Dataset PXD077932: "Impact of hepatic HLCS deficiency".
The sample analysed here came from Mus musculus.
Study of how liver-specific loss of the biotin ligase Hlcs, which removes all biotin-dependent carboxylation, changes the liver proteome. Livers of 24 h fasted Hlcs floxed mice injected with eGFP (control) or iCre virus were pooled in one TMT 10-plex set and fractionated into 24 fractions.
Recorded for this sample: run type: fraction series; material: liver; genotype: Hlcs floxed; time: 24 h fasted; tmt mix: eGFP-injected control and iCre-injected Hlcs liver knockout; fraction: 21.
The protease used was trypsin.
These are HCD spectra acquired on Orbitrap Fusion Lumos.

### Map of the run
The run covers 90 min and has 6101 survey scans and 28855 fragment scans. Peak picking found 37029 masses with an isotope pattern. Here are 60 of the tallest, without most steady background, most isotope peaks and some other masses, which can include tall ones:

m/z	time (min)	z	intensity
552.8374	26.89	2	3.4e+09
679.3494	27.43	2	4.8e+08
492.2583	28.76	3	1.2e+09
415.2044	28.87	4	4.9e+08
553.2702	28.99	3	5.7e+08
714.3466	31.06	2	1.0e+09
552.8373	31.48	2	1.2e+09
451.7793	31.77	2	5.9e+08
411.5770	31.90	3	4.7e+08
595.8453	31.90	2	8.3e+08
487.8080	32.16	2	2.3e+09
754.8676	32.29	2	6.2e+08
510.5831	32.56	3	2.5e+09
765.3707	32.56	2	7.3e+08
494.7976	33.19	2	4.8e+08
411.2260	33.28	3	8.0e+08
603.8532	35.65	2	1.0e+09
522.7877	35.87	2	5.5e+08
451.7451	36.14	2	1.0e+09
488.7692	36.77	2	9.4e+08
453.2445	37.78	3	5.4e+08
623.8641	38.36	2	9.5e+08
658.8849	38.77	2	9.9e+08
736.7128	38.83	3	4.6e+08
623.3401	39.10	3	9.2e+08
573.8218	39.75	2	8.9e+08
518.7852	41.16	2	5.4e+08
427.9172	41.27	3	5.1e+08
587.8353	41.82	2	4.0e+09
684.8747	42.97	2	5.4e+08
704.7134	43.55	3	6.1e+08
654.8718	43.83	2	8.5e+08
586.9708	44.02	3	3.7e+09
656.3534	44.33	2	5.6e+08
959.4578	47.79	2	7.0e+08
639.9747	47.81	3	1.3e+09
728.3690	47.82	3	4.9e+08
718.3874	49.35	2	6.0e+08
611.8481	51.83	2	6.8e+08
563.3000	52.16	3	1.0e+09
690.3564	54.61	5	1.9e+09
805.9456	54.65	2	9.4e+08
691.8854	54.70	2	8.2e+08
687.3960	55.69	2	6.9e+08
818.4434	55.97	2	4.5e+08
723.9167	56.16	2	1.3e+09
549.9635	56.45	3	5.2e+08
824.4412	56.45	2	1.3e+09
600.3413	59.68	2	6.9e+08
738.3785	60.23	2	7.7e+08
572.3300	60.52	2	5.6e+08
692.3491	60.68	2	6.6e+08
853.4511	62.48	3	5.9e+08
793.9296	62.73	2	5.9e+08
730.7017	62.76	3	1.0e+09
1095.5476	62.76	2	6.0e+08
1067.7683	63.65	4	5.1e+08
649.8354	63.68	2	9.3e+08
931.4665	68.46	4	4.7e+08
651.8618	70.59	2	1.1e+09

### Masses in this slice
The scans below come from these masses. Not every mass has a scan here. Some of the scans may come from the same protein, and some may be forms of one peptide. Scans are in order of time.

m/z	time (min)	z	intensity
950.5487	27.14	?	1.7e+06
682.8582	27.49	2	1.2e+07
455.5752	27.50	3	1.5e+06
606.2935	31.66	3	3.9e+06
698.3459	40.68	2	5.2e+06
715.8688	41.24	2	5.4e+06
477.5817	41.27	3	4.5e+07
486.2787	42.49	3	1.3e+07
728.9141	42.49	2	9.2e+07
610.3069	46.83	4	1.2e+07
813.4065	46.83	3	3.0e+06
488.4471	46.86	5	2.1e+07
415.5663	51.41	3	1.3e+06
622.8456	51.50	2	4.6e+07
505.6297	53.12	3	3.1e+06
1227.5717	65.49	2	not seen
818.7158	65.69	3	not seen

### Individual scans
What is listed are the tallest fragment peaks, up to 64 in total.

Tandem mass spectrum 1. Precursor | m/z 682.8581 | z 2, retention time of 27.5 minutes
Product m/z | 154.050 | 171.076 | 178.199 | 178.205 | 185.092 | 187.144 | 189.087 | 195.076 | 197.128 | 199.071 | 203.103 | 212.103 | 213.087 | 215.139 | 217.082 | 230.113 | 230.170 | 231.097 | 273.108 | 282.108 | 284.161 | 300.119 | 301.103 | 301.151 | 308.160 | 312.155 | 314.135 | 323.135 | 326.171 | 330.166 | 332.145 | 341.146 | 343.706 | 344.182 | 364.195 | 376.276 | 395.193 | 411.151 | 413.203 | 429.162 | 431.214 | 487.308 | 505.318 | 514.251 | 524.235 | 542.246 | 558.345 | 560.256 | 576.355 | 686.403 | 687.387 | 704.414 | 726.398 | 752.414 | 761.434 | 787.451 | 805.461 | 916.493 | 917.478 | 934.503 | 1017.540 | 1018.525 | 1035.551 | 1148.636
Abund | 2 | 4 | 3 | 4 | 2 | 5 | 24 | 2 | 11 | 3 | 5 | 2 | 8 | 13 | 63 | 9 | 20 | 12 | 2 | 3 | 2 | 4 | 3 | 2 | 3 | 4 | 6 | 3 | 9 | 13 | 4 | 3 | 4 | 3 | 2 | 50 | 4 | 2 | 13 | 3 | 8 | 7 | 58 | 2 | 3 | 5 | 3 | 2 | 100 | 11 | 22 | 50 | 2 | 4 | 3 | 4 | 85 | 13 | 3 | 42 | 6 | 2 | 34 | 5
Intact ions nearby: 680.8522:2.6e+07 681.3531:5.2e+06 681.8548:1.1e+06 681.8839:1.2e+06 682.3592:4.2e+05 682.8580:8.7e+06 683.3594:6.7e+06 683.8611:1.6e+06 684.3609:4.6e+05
Explained peaks:
| m/z | ion |
|---|---|
| 376.276 | y1 |
| 505.318 | y2 |
| 576.355 | y3 |
| 704.414 | y4 |
| 805.461 | y5 |
| 934.503 | y6 |
| 1035.551 | y7 |
| 1148.636 | y8 |
| 217.082 | b2 |
| 330.166 | b3 |
| 431.214 | b4 |
| 560.256 | b5 |
| 487.308 | y2-H2O |
| 558.345 | y3-H2O |
| 686.403 | y4-H2O |
| 687.387 | y4-NH3 |
| 787.451 | y5-H2O |
| 916.493 | y6-H2O |
| 917.478 | y6-NH3 |
| 1017.540 | y7-H2O |
| 1018.525 | y7-NH3 |
| 199.071 | b2-H2O |
| 312.155 | b3-H2O |
| 413.203 | b4-H2O |
| 542.246 | b5-H2O |
| 189.087 | a2 |
| 187.144 | int LT-CO |
| 197.128 | int LT-H2O |
| 203.103 | int TE-CO |
| 212.103 | int TQ-H2O |
| 213.087 | int TE-H2O |
| 215.139 | int LT |
| 230.113 | int TQ |
| 231.097 | int TE |
| 301.151 | int TQA |
| 314.135 | int TET-H2O |
| 326.171 | int ELT-H2O |
| 332.145 | int TET |
| 344.182 | int ELT |
| 230.170 | tag ion |
Rank 1: SELTETQAEK(tmt) - almost certain
From: Golgi-associated PDZ and coiled-coil motif-containing protein (Gopc, Q8BH60)

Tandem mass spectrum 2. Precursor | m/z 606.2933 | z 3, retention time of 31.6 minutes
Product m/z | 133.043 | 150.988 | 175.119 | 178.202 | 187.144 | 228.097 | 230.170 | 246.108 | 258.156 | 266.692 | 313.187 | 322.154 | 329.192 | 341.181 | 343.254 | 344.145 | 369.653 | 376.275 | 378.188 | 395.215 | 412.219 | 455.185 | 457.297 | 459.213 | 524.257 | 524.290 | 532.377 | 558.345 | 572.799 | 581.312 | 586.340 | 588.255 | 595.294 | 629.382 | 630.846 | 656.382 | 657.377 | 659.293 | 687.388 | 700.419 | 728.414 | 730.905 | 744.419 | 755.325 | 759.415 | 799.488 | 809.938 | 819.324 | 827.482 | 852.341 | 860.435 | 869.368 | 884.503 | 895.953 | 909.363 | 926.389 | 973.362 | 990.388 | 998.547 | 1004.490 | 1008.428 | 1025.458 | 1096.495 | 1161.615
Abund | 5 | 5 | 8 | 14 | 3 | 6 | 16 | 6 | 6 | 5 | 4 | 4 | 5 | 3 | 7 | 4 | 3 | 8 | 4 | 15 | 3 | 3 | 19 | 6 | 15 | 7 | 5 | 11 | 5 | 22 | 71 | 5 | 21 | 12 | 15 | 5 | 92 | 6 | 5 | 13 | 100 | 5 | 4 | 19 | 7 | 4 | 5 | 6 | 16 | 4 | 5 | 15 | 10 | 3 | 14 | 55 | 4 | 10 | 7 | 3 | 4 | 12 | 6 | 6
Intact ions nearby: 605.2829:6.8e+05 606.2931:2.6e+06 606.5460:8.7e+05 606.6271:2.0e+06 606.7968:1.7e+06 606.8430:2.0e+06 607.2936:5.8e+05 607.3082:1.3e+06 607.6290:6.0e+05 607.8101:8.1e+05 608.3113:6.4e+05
Explained peaks:
| m/z | ion |
|---|---|
| 175.119 | y1 |
| 322.154 | y2 |
| 459.213 | y3 |
| 588.255 | y4 |
| 659.293 | y5 |
| 819.324 | y6 |
| 990.388 | y8 |
| 343.254 | b1 |
| 457.297 | b2 |
| 586.340 | b3 |
| 657.377 | b4 |
| 728.414 | b5 |
| 827.482 | b6 |
| 884.503 | b7 |
| 998.547 | b8 |
| 258.156 | y2-CH4SO |
| 395.215 | y3-CH4SO |
| 524.257 | y4-CH4SO |
| 595.294 | y5-CH4SO |
| 755.325 | y6-CH4SO |
| 869.368 | y7-CH4SO |
| 926.389 | y8-CH4SO |
| 973.362 | y8-NH3 |
| 1025.458 | y9-CH4SO |
| 1096.495 | y10-CH4SO |
| 558.345 | a3 |
| 629.382 | a4 |
| 700.419 | a5 |
| 799.488 | a6 |
| 133.043 | imm(C(cam)) |
| 230.170 | tag ion |
Rank 1: (tmt)-LNEAAVGNC(cam)AEHM(ox)R - almost certain
From: Coiled-coil-helix-coiled-coil-helix domain-containing protein 5 (Chchd5, Q9CQP3)

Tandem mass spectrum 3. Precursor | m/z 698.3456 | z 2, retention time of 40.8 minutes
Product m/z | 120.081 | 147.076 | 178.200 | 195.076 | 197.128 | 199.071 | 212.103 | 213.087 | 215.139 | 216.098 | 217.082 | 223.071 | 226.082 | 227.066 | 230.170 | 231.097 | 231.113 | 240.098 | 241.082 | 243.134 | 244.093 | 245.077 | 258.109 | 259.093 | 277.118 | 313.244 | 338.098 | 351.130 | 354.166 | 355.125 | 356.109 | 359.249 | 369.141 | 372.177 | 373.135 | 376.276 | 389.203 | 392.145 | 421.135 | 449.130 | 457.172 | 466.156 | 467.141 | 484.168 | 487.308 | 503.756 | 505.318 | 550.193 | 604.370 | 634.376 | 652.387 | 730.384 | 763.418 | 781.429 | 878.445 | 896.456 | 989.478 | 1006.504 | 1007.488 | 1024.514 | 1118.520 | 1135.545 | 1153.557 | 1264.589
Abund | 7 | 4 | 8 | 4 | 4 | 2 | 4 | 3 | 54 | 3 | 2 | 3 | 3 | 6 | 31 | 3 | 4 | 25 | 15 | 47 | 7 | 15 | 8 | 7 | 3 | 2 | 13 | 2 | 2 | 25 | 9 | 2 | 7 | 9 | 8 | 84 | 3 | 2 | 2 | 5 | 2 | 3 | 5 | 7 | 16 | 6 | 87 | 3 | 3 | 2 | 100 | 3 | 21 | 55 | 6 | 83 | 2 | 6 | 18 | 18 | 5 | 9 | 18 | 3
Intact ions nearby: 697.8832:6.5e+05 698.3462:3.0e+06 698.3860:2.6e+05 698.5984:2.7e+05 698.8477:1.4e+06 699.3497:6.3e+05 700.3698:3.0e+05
Explained peaks:
| m/z | ion |
|---|---|
| 376.276 | y1 |
| 505.318 | y2 |
| 652.387 | y3 |
| 781.429 | y4 |
| 896.456 | y5 |
| 1024.514 | y6 |
| 1153.557 | y7 |
| 243.134 | b2 |
| 372.177 | b3 |
| 359.249 | y1-NH3 |
| 487.308 | y2-H2O |
| 634.376 | y3-H2O |
| 763.418 | y4-H2O |
| 878.445 | y5-H2O |
| 1006.504 | y6-H2O |
| 1007.488 | y6-NH3 |
| 503.756 | y6-H2O^2+ |
| 1135.545 | y7-H2O |
| 1264.589 | y8-H2O |
| 354.166 | b3-H2O |
| 215.139 | a2 |
| 216.098 | int QD-CO |
| 217.082 | int DE-CO |
| 227.066 | int DE-H2O |
| 231.097 | int EE-CO |
| 240.098 | int EQ-H2O |
| 241.082 | int EE-H2O |
| 244.093 | int QD |
| 245.077 | int DE |
| 258.109 | int EQ |
| 259.093 | int EE |
| 277.118 | int EF |
| 355.125 | int EQD-H2O |
| 373.135 | int EQD |
| 392.145 | int DEF |
| 120.081 | imm(F) |
| 230.170 | tag ion |
Rank 1: LEEQDEFEK(tmt) - almost certain
From: Phosphatidylinositol-3-phosphatase SAC1 (Sacm1l, Q9EP69)

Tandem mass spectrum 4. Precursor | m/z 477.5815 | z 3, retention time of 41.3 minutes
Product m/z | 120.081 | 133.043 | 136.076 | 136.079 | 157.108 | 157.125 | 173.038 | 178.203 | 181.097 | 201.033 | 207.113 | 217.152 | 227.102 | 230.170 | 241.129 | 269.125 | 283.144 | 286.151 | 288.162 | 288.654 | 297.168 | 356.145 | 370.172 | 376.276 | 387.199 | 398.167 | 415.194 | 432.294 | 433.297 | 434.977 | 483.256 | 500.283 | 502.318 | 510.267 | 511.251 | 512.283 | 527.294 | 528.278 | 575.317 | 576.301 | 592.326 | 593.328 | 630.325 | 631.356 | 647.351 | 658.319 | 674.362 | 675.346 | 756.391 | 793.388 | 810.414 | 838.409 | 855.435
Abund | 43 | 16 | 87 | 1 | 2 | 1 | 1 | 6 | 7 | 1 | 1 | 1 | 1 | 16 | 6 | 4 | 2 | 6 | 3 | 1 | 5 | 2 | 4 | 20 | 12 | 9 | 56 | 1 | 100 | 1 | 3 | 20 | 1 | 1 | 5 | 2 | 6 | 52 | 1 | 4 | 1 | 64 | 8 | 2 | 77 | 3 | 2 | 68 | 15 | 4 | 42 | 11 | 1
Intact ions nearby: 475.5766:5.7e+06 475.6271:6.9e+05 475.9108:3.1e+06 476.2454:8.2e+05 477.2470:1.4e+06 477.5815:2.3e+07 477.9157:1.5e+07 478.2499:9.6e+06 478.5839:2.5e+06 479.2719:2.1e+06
Explained peaks:
| m/z | ion |
|---|---|
| 376.276 | y1 |
| 433.297 | y2 |
| 217.152 | y2^2+ |
| 593.328 | y3 |
| 297.168 | y3^2+ |
| 756.391 | y4 |
| 286.151 | b2 |
| 415.194 | b3 |
| 528.278 | b4 |
| 675.346 | b5 |
| 838.409 | b6 |
| 575.317 | y3-H2O |
| 576.301 | y3-NH3 |
| 288.654 | y3-NH3^2+ |
| 269.125 | b2-NH3 |
| 398.167 | b3-NH3 |
| 510.267 | b4-H2O |
| 511.251 | b4-NH3 |
| 658.319 | b5-NH3 |
| 387.199 | a3 |
| 500.283 | a4 |
| 647.351 | a5 |
| 810.414 | a6 |
| 120.081 | imm(F) |
| 133.043 | imm(C(cam)) |
| 136.076 | imm(Y) |
| 230.170 | tag ion |
Rank 1: REEIFYC(cam)GK(tmt) - almost certain
From: Aldo-keto reductase family 1 member D1 (Akr1d1, Q8VCX1)

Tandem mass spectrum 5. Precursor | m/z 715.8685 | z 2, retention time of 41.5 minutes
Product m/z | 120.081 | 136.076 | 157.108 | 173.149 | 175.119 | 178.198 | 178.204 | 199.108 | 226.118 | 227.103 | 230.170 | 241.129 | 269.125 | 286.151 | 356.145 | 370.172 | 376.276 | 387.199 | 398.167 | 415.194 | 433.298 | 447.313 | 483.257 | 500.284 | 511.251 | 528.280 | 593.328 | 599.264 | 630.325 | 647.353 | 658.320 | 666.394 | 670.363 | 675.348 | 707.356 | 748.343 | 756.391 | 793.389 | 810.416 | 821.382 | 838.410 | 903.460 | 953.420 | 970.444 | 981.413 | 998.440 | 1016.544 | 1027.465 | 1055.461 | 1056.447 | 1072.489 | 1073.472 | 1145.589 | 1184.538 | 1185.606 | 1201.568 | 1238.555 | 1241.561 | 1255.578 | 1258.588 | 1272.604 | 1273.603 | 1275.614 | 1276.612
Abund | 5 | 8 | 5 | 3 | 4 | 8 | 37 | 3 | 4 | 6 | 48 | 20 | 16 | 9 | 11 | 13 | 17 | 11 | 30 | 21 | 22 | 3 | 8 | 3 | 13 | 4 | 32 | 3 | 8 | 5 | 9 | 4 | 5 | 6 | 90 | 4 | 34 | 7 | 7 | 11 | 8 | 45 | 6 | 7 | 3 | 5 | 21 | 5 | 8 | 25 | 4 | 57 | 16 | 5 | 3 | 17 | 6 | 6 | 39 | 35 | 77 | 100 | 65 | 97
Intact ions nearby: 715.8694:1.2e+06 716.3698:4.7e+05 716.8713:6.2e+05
The same neutral mass as scan 4, in a different charge state and at about the same time. Recurring here: scan 4's b3, b4, b5, b6, y1, y2, y3 and y4.
Explained peaks:
| m/z | ion |
|---|---|
| 376.276 | y1 |
| 433.298 | y2 |
| 593.328 | y3 |
| 756.391 | y4 |
| 903.460 | y5 |
| 1016.544 | y6 |
| 1145.589 | y7 |
| 286.151 | b2 |
| 415.194 | b3 |
| 528.280 | b4 |
| 675.348 | b5 |
| 838.410 | b6 |
| 998.440 | b7 |
| 1055.461 | b8 |
| 269.125 | b2-NH3 |
| 398.167 | b3-NH3 |
| 511.251 | b4-NH3 |
| 658.320 | b5-NH3 |
| 821.382 | b6-NH3 |
| 981.413 | b7-NH3 |
| 387.199 | a3 |
| 500.284 | a4 |
| 647.353 | a5 |
| 810.416 | a6 |
| 970.444 | a7 |
| 1027.465 | a8 |
| 707.356 | parent-NH3^2+ |
| 120.081 | imm(F) |
| 136.076 | imm(Y) |
| 230.170 | tag ion |
Rank 1: REEIFYC(cam)GK(tmt) - almost certain
From: Aldo-keto reductase family 1 member D1 (Akr1d1, Q8VCX1)

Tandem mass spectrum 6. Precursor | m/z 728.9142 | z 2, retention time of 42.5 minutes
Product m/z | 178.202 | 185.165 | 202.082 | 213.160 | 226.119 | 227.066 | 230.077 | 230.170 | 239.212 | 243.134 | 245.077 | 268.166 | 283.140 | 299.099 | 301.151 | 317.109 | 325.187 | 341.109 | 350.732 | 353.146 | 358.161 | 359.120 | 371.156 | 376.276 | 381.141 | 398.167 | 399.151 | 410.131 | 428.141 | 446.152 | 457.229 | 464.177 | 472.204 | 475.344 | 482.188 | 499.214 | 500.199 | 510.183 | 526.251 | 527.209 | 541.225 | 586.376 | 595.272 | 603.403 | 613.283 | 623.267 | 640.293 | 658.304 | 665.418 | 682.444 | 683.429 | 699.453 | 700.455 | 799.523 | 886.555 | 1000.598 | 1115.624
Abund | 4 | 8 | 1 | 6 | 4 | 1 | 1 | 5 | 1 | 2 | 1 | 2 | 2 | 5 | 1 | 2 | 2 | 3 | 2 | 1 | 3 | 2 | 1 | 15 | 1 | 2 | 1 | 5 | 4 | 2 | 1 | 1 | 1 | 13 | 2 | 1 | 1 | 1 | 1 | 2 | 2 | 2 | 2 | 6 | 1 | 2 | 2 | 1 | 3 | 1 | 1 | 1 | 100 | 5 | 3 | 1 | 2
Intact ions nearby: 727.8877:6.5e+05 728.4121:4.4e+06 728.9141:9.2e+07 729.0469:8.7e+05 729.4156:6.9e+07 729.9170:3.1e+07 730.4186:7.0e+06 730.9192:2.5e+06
Explained peaks:
| m/z | ion |
|---|---|
| 376.276 | y1 |
| 475.344 | y2 |
| 603.403 | y3 |
| 700.455 | y4 |
| 799.523 | y5 |
| 886.555 | y6 |
| 1000.598 | y7 |
| 1115.624 | y8 |
| 213.160 | b2 |
| 457.229 | b4 |
| 658.304 | b6 |
| 586.376 | y3-NH3 |
| 682.444 | y4-H2O |
| 683.429 | y4-NH3 |
| 640.293 | b6-H2O |
| 185.165 | a2 |
| 202.082 | int NS |
| 226.119 | int PQ |
| 227.066 | int ED-H2O |
| 230.077 | int DN |
| 243.134 | int LE |
| 245.077 | int ED |
| 283.140 | int NSV-H2O |
| 299.099 | int DNS-H2O |
| 301.151 | int NSV |
| 317.109 | int DNS |
| 325.187 | int VPQ |
| 341.109 | int EDN-H2O |
| 358.161 | int LED |
| 359.120 | int EDN |
| 446.152 | int EDNS |
| 472.204 | int LEDN |
| 230.170 | tag ion |
Rank 1: VLEDNSVPQVK(tmt) - almost certain
From: Pyruvate dehydrogenase E1 component subunit beta, mitochondrial (Pdhb, Q9D051)

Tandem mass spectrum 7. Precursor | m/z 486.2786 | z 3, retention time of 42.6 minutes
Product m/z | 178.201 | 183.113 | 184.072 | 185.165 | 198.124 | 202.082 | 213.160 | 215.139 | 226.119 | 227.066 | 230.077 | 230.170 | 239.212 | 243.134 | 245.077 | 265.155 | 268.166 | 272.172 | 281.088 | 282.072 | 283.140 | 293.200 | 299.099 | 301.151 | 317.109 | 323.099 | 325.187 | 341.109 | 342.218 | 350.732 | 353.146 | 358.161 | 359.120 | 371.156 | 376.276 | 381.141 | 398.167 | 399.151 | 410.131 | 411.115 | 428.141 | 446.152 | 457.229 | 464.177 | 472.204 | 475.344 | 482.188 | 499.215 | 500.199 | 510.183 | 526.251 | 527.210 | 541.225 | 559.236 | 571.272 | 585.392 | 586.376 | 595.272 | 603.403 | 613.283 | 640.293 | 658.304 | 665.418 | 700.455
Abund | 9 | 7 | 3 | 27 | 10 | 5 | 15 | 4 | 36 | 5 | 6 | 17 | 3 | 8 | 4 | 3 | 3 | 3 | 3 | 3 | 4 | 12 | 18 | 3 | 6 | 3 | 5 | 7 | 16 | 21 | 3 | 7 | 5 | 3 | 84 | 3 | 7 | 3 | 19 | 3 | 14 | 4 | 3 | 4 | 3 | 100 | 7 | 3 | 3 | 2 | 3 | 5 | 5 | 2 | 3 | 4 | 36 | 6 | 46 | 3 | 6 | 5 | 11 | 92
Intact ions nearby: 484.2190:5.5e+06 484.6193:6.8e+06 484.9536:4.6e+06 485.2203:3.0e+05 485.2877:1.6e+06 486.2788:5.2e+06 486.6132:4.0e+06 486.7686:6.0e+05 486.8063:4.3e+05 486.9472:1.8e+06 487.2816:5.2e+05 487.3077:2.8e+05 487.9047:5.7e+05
The same neutral mass as scan 6, at another charge and at about the same time. Recurring here: that scan's b2, b4, b6, y1, y2, y3 and y4.
Explained peaks:
| m/z | ion |
|---|---|
| 376.276 | y1 |
| 475.344 | y2 |
| 603.403 | y3 |
| 700.455 | y4 |
| 350.732 | y4^2+ |
| 213.160 | b2 |
| 457.229 | b4 |
| 571.272 | b5 |
| 658.304 | b6 |
| 585.392 | y3-H2O |
| 586.376 | y3-NH3 |
| 342.218 | y4-NH3^2+ |
| 640.293 | b6-H2O |
| 185.165 | a2 |
| 184.072 | int NS-H2O |
| 198.124 | int PQ-CO |
| 202.082 | int NS |
| 215.139 | int LE-CO |
| 226.119 | int PQ |
| 227.066 | int ED-H2O |
| 230.077 | int DN |
| 243.134 | int LE |
| 245.077 | int ED |
| 283.140 | int NSV-H2O |
| 299.099 | int DNS-H2O |
| 301.151 | int NSV |
| 317.109 | int DNS |
| 325.187 | int VPQ |
| 341.109 | int EDN-H2O |
| 358.161 | int LED |
| 359.120 | int EDN |
| 446.152 | int EDNS |
| 472.204 | int LEDN |
| 230.170 | tag ion |
Rank 1: VLEDNSVPQVK(tmt) - almost certain
From: Pyruvate dehydrogenase E1 component subunit beta, mitochondrial (Pdhb, Q9D051)

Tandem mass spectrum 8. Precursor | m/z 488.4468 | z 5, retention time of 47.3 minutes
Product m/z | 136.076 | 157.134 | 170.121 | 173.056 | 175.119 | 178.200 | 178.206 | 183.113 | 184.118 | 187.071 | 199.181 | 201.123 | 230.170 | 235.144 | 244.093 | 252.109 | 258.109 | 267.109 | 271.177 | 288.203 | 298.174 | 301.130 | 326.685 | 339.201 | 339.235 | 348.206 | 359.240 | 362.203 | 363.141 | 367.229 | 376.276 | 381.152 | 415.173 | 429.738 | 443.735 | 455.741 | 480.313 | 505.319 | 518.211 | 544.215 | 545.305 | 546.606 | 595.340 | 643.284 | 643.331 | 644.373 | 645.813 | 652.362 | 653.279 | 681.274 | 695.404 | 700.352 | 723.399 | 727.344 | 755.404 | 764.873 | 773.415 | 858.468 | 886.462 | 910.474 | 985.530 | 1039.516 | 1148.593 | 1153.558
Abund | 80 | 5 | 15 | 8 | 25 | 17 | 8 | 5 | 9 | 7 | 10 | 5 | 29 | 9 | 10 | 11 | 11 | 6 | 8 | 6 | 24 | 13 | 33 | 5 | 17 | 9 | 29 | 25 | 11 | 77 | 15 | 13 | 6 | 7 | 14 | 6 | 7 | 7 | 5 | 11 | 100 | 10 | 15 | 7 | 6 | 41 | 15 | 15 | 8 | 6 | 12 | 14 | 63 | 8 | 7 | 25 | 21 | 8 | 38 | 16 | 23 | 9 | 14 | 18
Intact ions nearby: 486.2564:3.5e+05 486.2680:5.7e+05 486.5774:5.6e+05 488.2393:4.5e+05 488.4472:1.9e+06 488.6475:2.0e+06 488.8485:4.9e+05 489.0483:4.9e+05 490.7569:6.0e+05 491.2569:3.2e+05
Explained peaks:
| m/z | ion |
|---|---|
| 175.119 | y1 |
| 288.203 | y2 |
| 359.240 | y3 |
| 545.305 | y5 |
| 644.373 | y6 |
| 773.415 | y7 |
| 910.474 | y8 |
| 455.741 | y8^2+ |
| 1039.516 | y9 |
| 1153.558 | y10 |
| 645.813 | y11^2+ |
| 727.344 | y12^2+ |
| 367.229 | b1 |
| 184.118 | b1^2+ |
| 480.313 | b2 |
| 595.340 | b3 |
| 298.174 | b3^2+ |
| 652.362 | b4 |
| 326.685 | b4^2+ |
| 723.399 | b5 |
| 362.203 | b5^2+ |
| 886.462 | b6 |
| 443.735 | b6^2+ |
| 985.530 | b7 |
| 1148.593 | b8 |
| 643.331 | b9^2+ |
| 700.352 | b10^2+ |
| 764.873 | b11^2+ |
| 271.177 | y2-NH3 |
| 755.404 | y7-H2O |
| 339.235 | a1 |
| 695.404 | a5 |
| 858.468 | a6 |
| 173.056 | int DG |
| 187.071 | int GE |
| 244.093 | int NE |
| 252.109 | int HN |
| 258.109 | int GEA |
| 267.109 | int EH |
| 301.130 | int YH |
| 363.141 | int HNE-H2O |
| 381.152 | int HNE |
| 415.173 | int YHN |
| 518.211 | int HNEH |
| 544.215 | int YHNE |
| 136.076 | imm(Y) |
| 230.170 | tag ion |
Rank 1: (tmt)-HIDGAYVYHNEHEVGEAIR - almost certain
From: Aldo-keto reductase family 1 member D1 (Akr1d1, Q8VCX1)

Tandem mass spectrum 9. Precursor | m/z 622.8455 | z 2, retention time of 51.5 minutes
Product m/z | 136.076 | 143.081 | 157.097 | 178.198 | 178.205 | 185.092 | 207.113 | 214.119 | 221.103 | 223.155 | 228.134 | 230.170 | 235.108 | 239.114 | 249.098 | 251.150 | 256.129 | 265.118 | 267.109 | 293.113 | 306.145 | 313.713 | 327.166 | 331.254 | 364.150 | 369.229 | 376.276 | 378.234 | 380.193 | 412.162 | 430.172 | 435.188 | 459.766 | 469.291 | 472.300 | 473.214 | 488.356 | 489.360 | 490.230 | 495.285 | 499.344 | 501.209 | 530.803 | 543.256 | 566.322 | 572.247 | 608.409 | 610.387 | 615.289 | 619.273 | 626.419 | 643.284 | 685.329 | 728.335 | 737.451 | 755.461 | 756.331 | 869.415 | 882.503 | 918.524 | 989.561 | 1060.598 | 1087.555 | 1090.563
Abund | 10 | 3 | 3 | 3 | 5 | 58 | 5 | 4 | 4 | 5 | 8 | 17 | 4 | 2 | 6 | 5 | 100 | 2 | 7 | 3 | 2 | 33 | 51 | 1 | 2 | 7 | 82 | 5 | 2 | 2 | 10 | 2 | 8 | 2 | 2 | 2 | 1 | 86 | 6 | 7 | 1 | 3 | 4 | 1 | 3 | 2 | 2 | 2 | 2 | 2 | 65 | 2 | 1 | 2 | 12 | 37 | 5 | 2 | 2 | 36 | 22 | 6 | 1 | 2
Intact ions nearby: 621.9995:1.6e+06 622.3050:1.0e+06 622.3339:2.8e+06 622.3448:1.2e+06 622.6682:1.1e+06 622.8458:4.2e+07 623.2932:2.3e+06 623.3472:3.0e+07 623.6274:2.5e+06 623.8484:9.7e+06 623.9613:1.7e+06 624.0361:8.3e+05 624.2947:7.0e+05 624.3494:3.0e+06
Explained peaks:
| m/z | ion |
|---|---|
| 376.276 | y1 |
| 489.360 | y2 |
| 626.419 | y3 |
| 755.461 | y4 |
| 378.234 | y4^2+ |
| 918.524 | y5 |
| 459.766 | y5^2+ |
| 989.561 | y6 |
| 495.285 | y6^2+ |
| 1060.598 | y7 |
| 530.803 | y7^2+ |
| 566.322 | y8^2+ |
| 185.092 | b2 |
| 256.129 | b3 |
| 327.166 | b4 |
| 490.230 | b5 |
| 619.273 | b6 |
| 756.331 | b7 |
| 869.415 | b8 |
| 608.409 | y3-H2O |
| 737.451 | y4-H2O |
| 369.229 | y4-H2O^2+ |
| 157.097 | a2 |
| 228.134 | a3 |
| 728.335 | a7 |
| 143.081 | int AA |
| 207.113 | int AY-CO |
| 214.119 | int AAA |
| 223.155 | int HL-CO |
| 235.108 | int AY |
| 239.114 | int EH-CO |
| 249.098 | int EH-H2O |
| 251.150 | int HL |
| 265.118 | int YE-CO |
| 267.109 | int EH |
| 293.113 | int YE |
| 306.145 | int AAY |
| 364.150 | int AYE |
| 380.193 | int EHL |
| 412.162 | int YEH-H2O |
| 430.172 | int YEH |
| 435.188 | int AAYE |
| 501.209 | int AYEH |
| 543.256 | int YEHL |
| 136.076 | imm(Y) |
| 230.170 | tag ion |
Rank 1: (ac)-AAAAYEHLK(tmt) - almost certain
From: Phosphatidylinositol-3-phosphatase SAC1 (Sacm1l, Q9EP69)

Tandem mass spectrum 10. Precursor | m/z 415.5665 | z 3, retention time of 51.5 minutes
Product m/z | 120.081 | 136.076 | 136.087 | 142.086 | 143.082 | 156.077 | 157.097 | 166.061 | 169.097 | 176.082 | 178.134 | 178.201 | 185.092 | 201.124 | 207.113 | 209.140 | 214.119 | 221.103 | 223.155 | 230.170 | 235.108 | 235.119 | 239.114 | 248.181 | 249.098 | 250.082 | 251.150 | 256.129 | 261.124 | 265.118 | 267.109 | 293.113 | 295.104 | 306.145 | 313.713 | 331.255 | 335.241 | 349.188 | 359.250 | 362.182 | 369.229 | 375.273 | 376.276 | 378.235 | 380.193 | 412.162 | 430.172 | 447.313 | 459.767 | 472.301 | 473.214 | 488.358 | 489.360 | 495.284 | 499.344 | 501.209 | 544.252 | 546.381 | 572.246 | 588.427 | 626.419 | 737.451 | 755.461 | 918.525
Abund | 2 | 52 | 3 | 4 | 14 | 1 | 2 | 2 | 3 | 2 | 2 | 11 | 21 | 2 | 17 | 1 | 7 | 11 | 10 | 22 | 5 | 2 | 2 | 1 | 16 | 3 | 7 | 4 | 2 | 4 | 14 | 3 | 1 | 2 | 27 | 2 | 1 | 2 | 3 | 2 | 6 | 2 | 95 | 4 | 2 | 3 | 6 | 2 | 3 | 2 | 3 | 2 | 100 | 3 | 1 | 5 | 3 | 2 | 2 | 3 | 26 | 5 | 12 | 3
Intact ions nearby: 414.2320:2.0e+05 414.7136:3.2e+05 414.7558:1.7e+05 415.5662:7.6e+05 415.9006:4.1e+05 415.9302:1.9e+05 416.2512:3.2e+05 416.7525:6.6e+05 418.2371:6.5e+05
Same neutral mass as scan 9, in a different charge state and at about the same time. The peaks in common include that scan's y1, y2, y3, y4, y4^2+, y5, y5^2+ and y6^2+.
Explained peaks:
| m/z | ion |
|---|---|
| 376.276 | y1 |
| 489.360 | y2 |
| 626.419 | y3 |
| 313.713 | y3^2+ |
| 755.461 | y4 |
| 378.235 | y4^2+ |
| 918.525 | y5 |
| 459.767 | y5^2+ |
| 495.284 | y6^2+ |
| 185.092 | b2 |
| 256.129 | b3 |
| 359.250 | y1-NH3 |
| 737.451 | y4-H2O |
| 369.229 | y4-H2O^2+ |
| 157.097 | a2 |
| 143.082 | int AA |
| 207.113 | int AY-CO |
| 214.119 | int AAA |
| 223.155 | int HL-CO |
| 235.108 | int AY |
| 239.114 | int EH-CO |
| 249.098 | int EH-H2O |
| 251.150 | int HL |
| 265.118 | int YE-CO |
| 267.109 | int EH |
| 293.113 | int YE |
| 306.145 | int AAY |
| 362.182 | int EHL-H2O |
| 380.193 | int EHL |
| 412.162 | int YEH-H2O |
| 430.172 | int YEH |
| 501.209 | int AYEH |
| 136.076 | imm(Y) |
| 230.170 | tag ion |
Rank 1: (ac)-AAAAYEHLK(tmt) - almost certain
From: Phosphatidylinositol-3-phosphatase SAC1 (Sacm1l, Q9EP69)

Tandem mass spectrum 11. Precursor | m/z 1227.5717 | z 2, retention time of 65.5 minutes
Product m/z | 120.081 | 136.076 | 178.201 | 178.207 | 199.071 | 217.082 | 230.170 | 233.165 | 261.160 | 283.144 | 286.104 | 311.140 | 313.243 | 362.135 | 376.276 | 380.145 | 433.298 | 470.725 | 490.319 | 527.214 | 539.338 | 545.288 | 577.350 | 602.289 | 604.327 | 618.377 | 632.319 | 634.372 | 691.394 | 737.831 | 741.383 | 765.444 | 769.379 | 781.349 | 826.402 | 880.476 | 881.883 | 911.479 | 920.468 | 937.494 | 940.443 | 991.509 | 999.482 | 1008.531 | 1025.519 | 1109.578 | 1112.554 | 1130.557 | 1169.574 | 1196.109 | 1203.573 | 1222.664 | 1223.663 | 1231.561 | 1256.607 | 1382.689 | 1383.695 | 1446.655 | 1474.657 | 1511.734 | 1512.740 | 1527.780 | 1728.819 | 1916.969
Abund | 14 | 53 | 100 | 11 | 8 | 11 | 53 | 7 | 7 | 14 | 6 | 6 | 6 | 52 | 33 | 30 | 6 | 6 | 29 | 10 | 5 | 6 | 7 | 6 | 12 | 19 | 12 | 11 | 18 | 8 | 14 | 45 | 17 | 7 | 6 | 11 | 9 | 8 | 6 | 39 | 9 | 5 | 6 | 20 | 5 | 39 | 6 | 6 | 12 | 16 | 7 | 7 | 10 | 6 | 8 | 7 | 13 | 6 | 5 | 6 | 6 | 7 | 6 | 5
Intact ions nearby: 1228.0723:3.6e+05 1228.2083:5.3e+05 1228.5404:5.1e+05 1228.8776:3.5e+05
Explained peaks:
| m/z | ion |
|---|---|
| 376.276 | y1 |
| 490.319 | y2 |
| 618.377 | y3 |
| 765.444 | y4 |
| 880.476 | y5 |
| 937.494 | y6 |
| 1008.531 | y7 |
| 1109.578 | y8 |
| 1222.664 | y9 |
| 1382.689 | y10 |
| 1511.734 | y11 |
| 217.082 | b2 |
| 380.145 | b3 |
| 527.214 | b4 |
| 920.468 | y6-NH3 |
| 991.509 | y7-NH3 |
| 199.071 | b2-H2O |
| 362.135 | b3-H2O |
| 233.165 | int FL-CO |
| 261.160 | int FL |
| 283.144 | int YF-CO |
| 311.140 | int YF |
| 120.081 | imm(F) |
| 136.076 | imm(Y) |
| 230.170 | tag ion |
| 1223.663 | y9 13C |
| 1512.740 | y11 13C |
Rank 1: DTYFLSSEEC(cam)ITAGDFQNK(tmt) - almost certain
From: Nuclear protein localization protein 4 homolog (Nploc4, P60670)

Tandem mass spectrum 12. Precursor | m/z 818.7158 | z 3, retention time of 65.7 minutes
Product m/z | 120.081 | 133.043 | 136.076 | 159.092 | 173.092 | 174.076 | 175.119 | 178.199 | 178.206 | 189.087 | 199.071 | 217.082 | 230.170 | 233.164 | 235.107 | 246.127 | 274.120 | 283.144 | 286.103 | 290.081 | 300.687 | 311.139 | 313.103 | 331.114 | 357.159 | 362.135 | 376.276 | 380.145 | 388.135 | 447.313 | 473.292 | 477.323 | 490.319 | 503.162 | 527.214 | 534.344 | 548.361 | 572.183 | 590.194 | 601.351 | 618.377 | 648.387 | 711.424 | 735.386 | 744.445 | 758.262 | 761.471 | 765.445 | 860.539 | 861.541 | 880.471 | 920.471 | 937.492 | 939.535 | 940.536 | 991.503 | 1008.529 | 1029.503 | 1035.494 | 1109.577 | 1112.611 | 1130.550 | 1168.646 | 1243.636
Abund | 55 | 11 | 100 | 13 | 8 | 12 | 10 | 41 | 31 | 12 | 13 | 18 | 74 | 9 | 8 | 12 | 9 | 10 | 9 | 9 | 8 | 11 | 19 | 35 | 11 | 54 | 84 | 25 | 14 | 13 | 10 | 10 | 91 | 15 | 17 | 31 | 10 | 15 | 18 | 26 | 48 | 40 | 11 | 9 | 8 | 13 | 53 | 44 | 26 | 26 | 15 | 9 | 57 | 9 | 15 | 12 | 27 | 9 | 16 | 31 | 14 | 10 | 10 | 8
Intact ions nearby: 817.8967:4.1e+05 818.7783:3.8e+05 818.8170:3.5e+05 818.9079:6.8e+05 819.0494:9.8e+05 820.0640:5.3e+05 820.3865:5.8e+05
Same neutral mass as scan 11, at another charge and at about the same time. The peaks in common include scan 11's y1, y2, y3, y4, y5, y6, y7 and y8.
Explained peaks:
| m/z | ion |
|---|---|
| 376.276 | y1 |
| 490.319 | y2 |
| 618.377 | y3 |
| 765.445 | y4 |
| 880.471 | y5 |
| 937.492 | y6 |
| 1008.529 | y7 |
| 1109.577 | y8 |
| 217.082 | b2 |
| 380.145 | b3 |
| 527.214 | b4 |
| 473.292 | y2-NH3 |
| 601.351 | y3-NH3 |
| 920.471 | y6-NH3 |
| 991.503 | y7-NH3 |
| 199.071 | b2-H2O |
| 362.135 | b3-H2O |
| 189.087 | a2 |
| 173.092 | int TA |
| 246.127 | int C(cam)I-CO |
| 274.120 | int C(cam)I |
| 283.144 | int YF-CO |
| 290.081 | int EC(cam) |
| 311.139 | int YF |
| 120.081 | imm(F) |
| 133.043 | imm(C(cam)) |
| 136.076 | imm(Y) |
| 230.170 | tag ion |
Rank 1: DTYFLSSEEC(cam)ITAGDFQNK(tmt) - almost certain
From: Nuclear protein localization protein 4 homolog (Nploc4, P60670)

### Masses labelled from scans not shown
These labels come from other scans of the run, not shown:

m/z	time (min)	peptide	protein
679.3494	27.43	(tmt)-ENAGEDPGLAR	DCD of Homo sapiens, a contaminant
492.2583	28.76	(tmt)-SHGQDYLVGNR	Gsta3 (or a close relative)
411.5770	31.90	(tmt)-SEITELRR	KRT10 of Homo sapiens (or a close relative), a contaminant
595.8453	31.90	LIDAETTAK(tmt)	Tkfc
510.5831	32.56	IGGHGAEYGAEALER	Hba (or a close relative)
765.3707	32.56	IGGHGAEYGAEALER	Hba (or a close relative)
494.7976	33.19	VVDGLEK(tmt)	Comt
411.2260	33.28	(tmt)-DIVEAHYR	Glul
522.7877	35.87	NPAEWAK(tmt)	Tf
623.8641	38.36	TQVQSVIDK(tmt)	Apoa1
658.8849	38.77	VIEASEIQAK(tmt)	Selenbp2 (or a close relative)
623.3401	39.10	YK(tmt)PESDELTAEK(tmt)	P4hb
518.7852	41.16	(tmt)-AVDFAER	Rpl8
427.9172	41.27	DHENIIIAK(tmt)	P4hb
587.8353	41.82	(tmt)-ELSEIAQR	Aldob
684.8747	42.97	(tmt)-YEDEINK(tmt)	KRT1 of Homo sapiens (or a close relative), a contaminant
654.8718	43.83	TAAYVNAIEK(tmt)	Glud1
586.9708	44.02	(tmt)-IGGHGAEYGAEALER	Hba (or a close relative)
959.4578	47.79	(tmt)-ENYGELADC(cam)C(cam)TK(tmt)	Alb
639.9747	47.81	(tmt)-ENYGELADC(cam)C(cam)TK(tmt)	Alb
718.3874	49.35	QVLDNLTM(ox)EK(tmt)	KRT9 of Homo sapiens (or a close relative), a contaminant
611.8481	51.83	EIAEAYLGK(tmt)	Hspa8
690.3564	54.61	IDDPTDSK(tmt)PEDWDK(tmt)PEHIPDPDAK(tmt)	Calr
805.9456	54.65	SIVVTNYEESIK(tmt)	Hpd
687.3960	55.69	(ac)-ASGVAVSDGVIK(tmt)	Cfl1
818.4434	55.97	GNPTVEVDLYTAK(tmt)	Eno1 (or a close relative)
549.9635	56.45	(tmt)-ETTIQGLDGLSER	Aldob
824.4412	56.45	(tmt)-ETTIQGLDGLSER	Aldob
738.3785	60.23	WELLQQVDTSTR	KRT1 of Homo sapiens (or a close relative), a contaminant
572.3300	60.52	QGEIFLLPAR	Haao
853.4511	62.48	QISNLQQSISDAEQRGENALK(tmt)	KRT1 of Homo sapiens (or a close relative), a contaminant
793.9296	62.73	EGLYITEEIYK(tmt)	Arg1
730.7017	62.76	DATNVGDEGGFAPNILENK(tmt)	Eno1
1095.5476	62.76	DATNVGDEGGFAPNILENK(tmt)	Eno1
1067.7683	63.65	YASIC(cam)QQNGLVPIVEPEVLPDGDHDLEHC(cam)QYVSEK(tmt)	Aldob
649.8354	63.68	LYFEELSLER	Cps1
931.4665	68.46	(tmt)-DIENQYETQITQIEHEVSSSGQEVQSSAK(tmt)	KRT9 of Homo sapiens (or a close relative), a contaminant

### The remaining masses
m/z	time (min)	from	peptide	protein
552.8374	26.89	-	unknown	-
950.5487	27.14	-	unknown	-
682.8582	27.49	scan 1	SELTETQAEK(tmt)	Gopc
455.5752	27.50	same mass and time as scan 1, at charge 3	SELTETQAEK(tmt)	Gopc
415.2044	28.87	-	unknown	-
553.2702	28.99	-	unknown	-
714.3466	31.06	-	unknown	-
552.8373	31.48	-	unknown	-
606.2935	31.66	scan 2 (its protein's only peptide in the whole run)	(tmt)-LNEAAVGNC(cam)AEHM(ox)R	Chchd5 (rests on one peptide)
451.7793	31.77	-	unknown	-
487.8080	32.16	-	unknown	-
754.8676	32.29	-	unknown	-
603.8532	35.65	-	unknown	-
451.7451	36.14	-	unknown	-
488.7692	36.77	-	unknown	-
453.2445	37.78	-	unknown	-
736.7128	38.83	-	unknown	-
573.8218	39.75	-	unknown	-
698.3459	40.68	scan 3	LEEQDEFEK(tmt)	Sacm1l
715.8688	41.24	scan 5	REEIFYC(cam)GK(tmt)	Akr1d1
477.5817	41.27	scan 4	REEIFYC(cam)GK(tmt)	Akr1d1
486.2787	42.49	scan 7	VLEDNSVPQVK(tmt)	Pdhb
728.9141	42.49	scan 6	VLEDNSVPQVK(tmt)	Pdhb
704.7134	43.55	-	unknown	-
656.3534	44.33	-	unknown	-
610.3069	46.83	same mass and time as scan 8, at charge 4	(tmt)-HIDGAYVYHNEHEVGEAIR	Akr1d1
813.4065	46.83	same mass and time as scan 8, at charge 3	(tmt)-HIDGAYVYHNEHEVGEAIR	Akr1d1
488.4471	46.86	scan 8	(tmt)-HIDGAYVYHNEHEVGEAIR	Akr1d1
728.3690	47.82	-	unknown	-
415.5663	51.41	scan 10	(ac)-AAAAYEHLK(tmt)	Sacm1l
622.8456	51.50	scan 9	(ac)-AAAAYEHLK(tmt)	Sacm1l
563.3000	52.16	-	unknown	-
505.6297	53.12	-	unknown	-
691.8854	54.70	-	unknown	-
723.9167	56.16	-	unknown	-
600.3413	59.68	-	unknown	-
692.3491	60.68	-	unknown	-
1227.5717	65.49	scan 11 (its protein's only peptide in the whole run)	DTYFLSSEEC(cam)ITAGDFQNK(tmt)	Nploc4 (rests on one peptide)
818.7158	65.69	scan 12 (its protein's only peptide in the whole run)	DTYFLSSEEC(cam)ITAGDFQNK(tmt)	Nploc4 (rests on one peptide)
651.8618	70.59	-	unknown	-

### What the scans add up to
- Scans 3, 9 and 10: 2 peptides of Phosphatidylinositol-3-phosphatase SAC1 (Sacm1l, Q9EP69). These scans cover residues 2-10 and 424-432 of its 587 residues.
- Scans 4, 5 and 8: 2 peptides of Aldo-keto reductase family 1 member D1 (Akr1d1, Q8VCX1). These scans cover residues 50-68 and 78-86 of its 325 residues.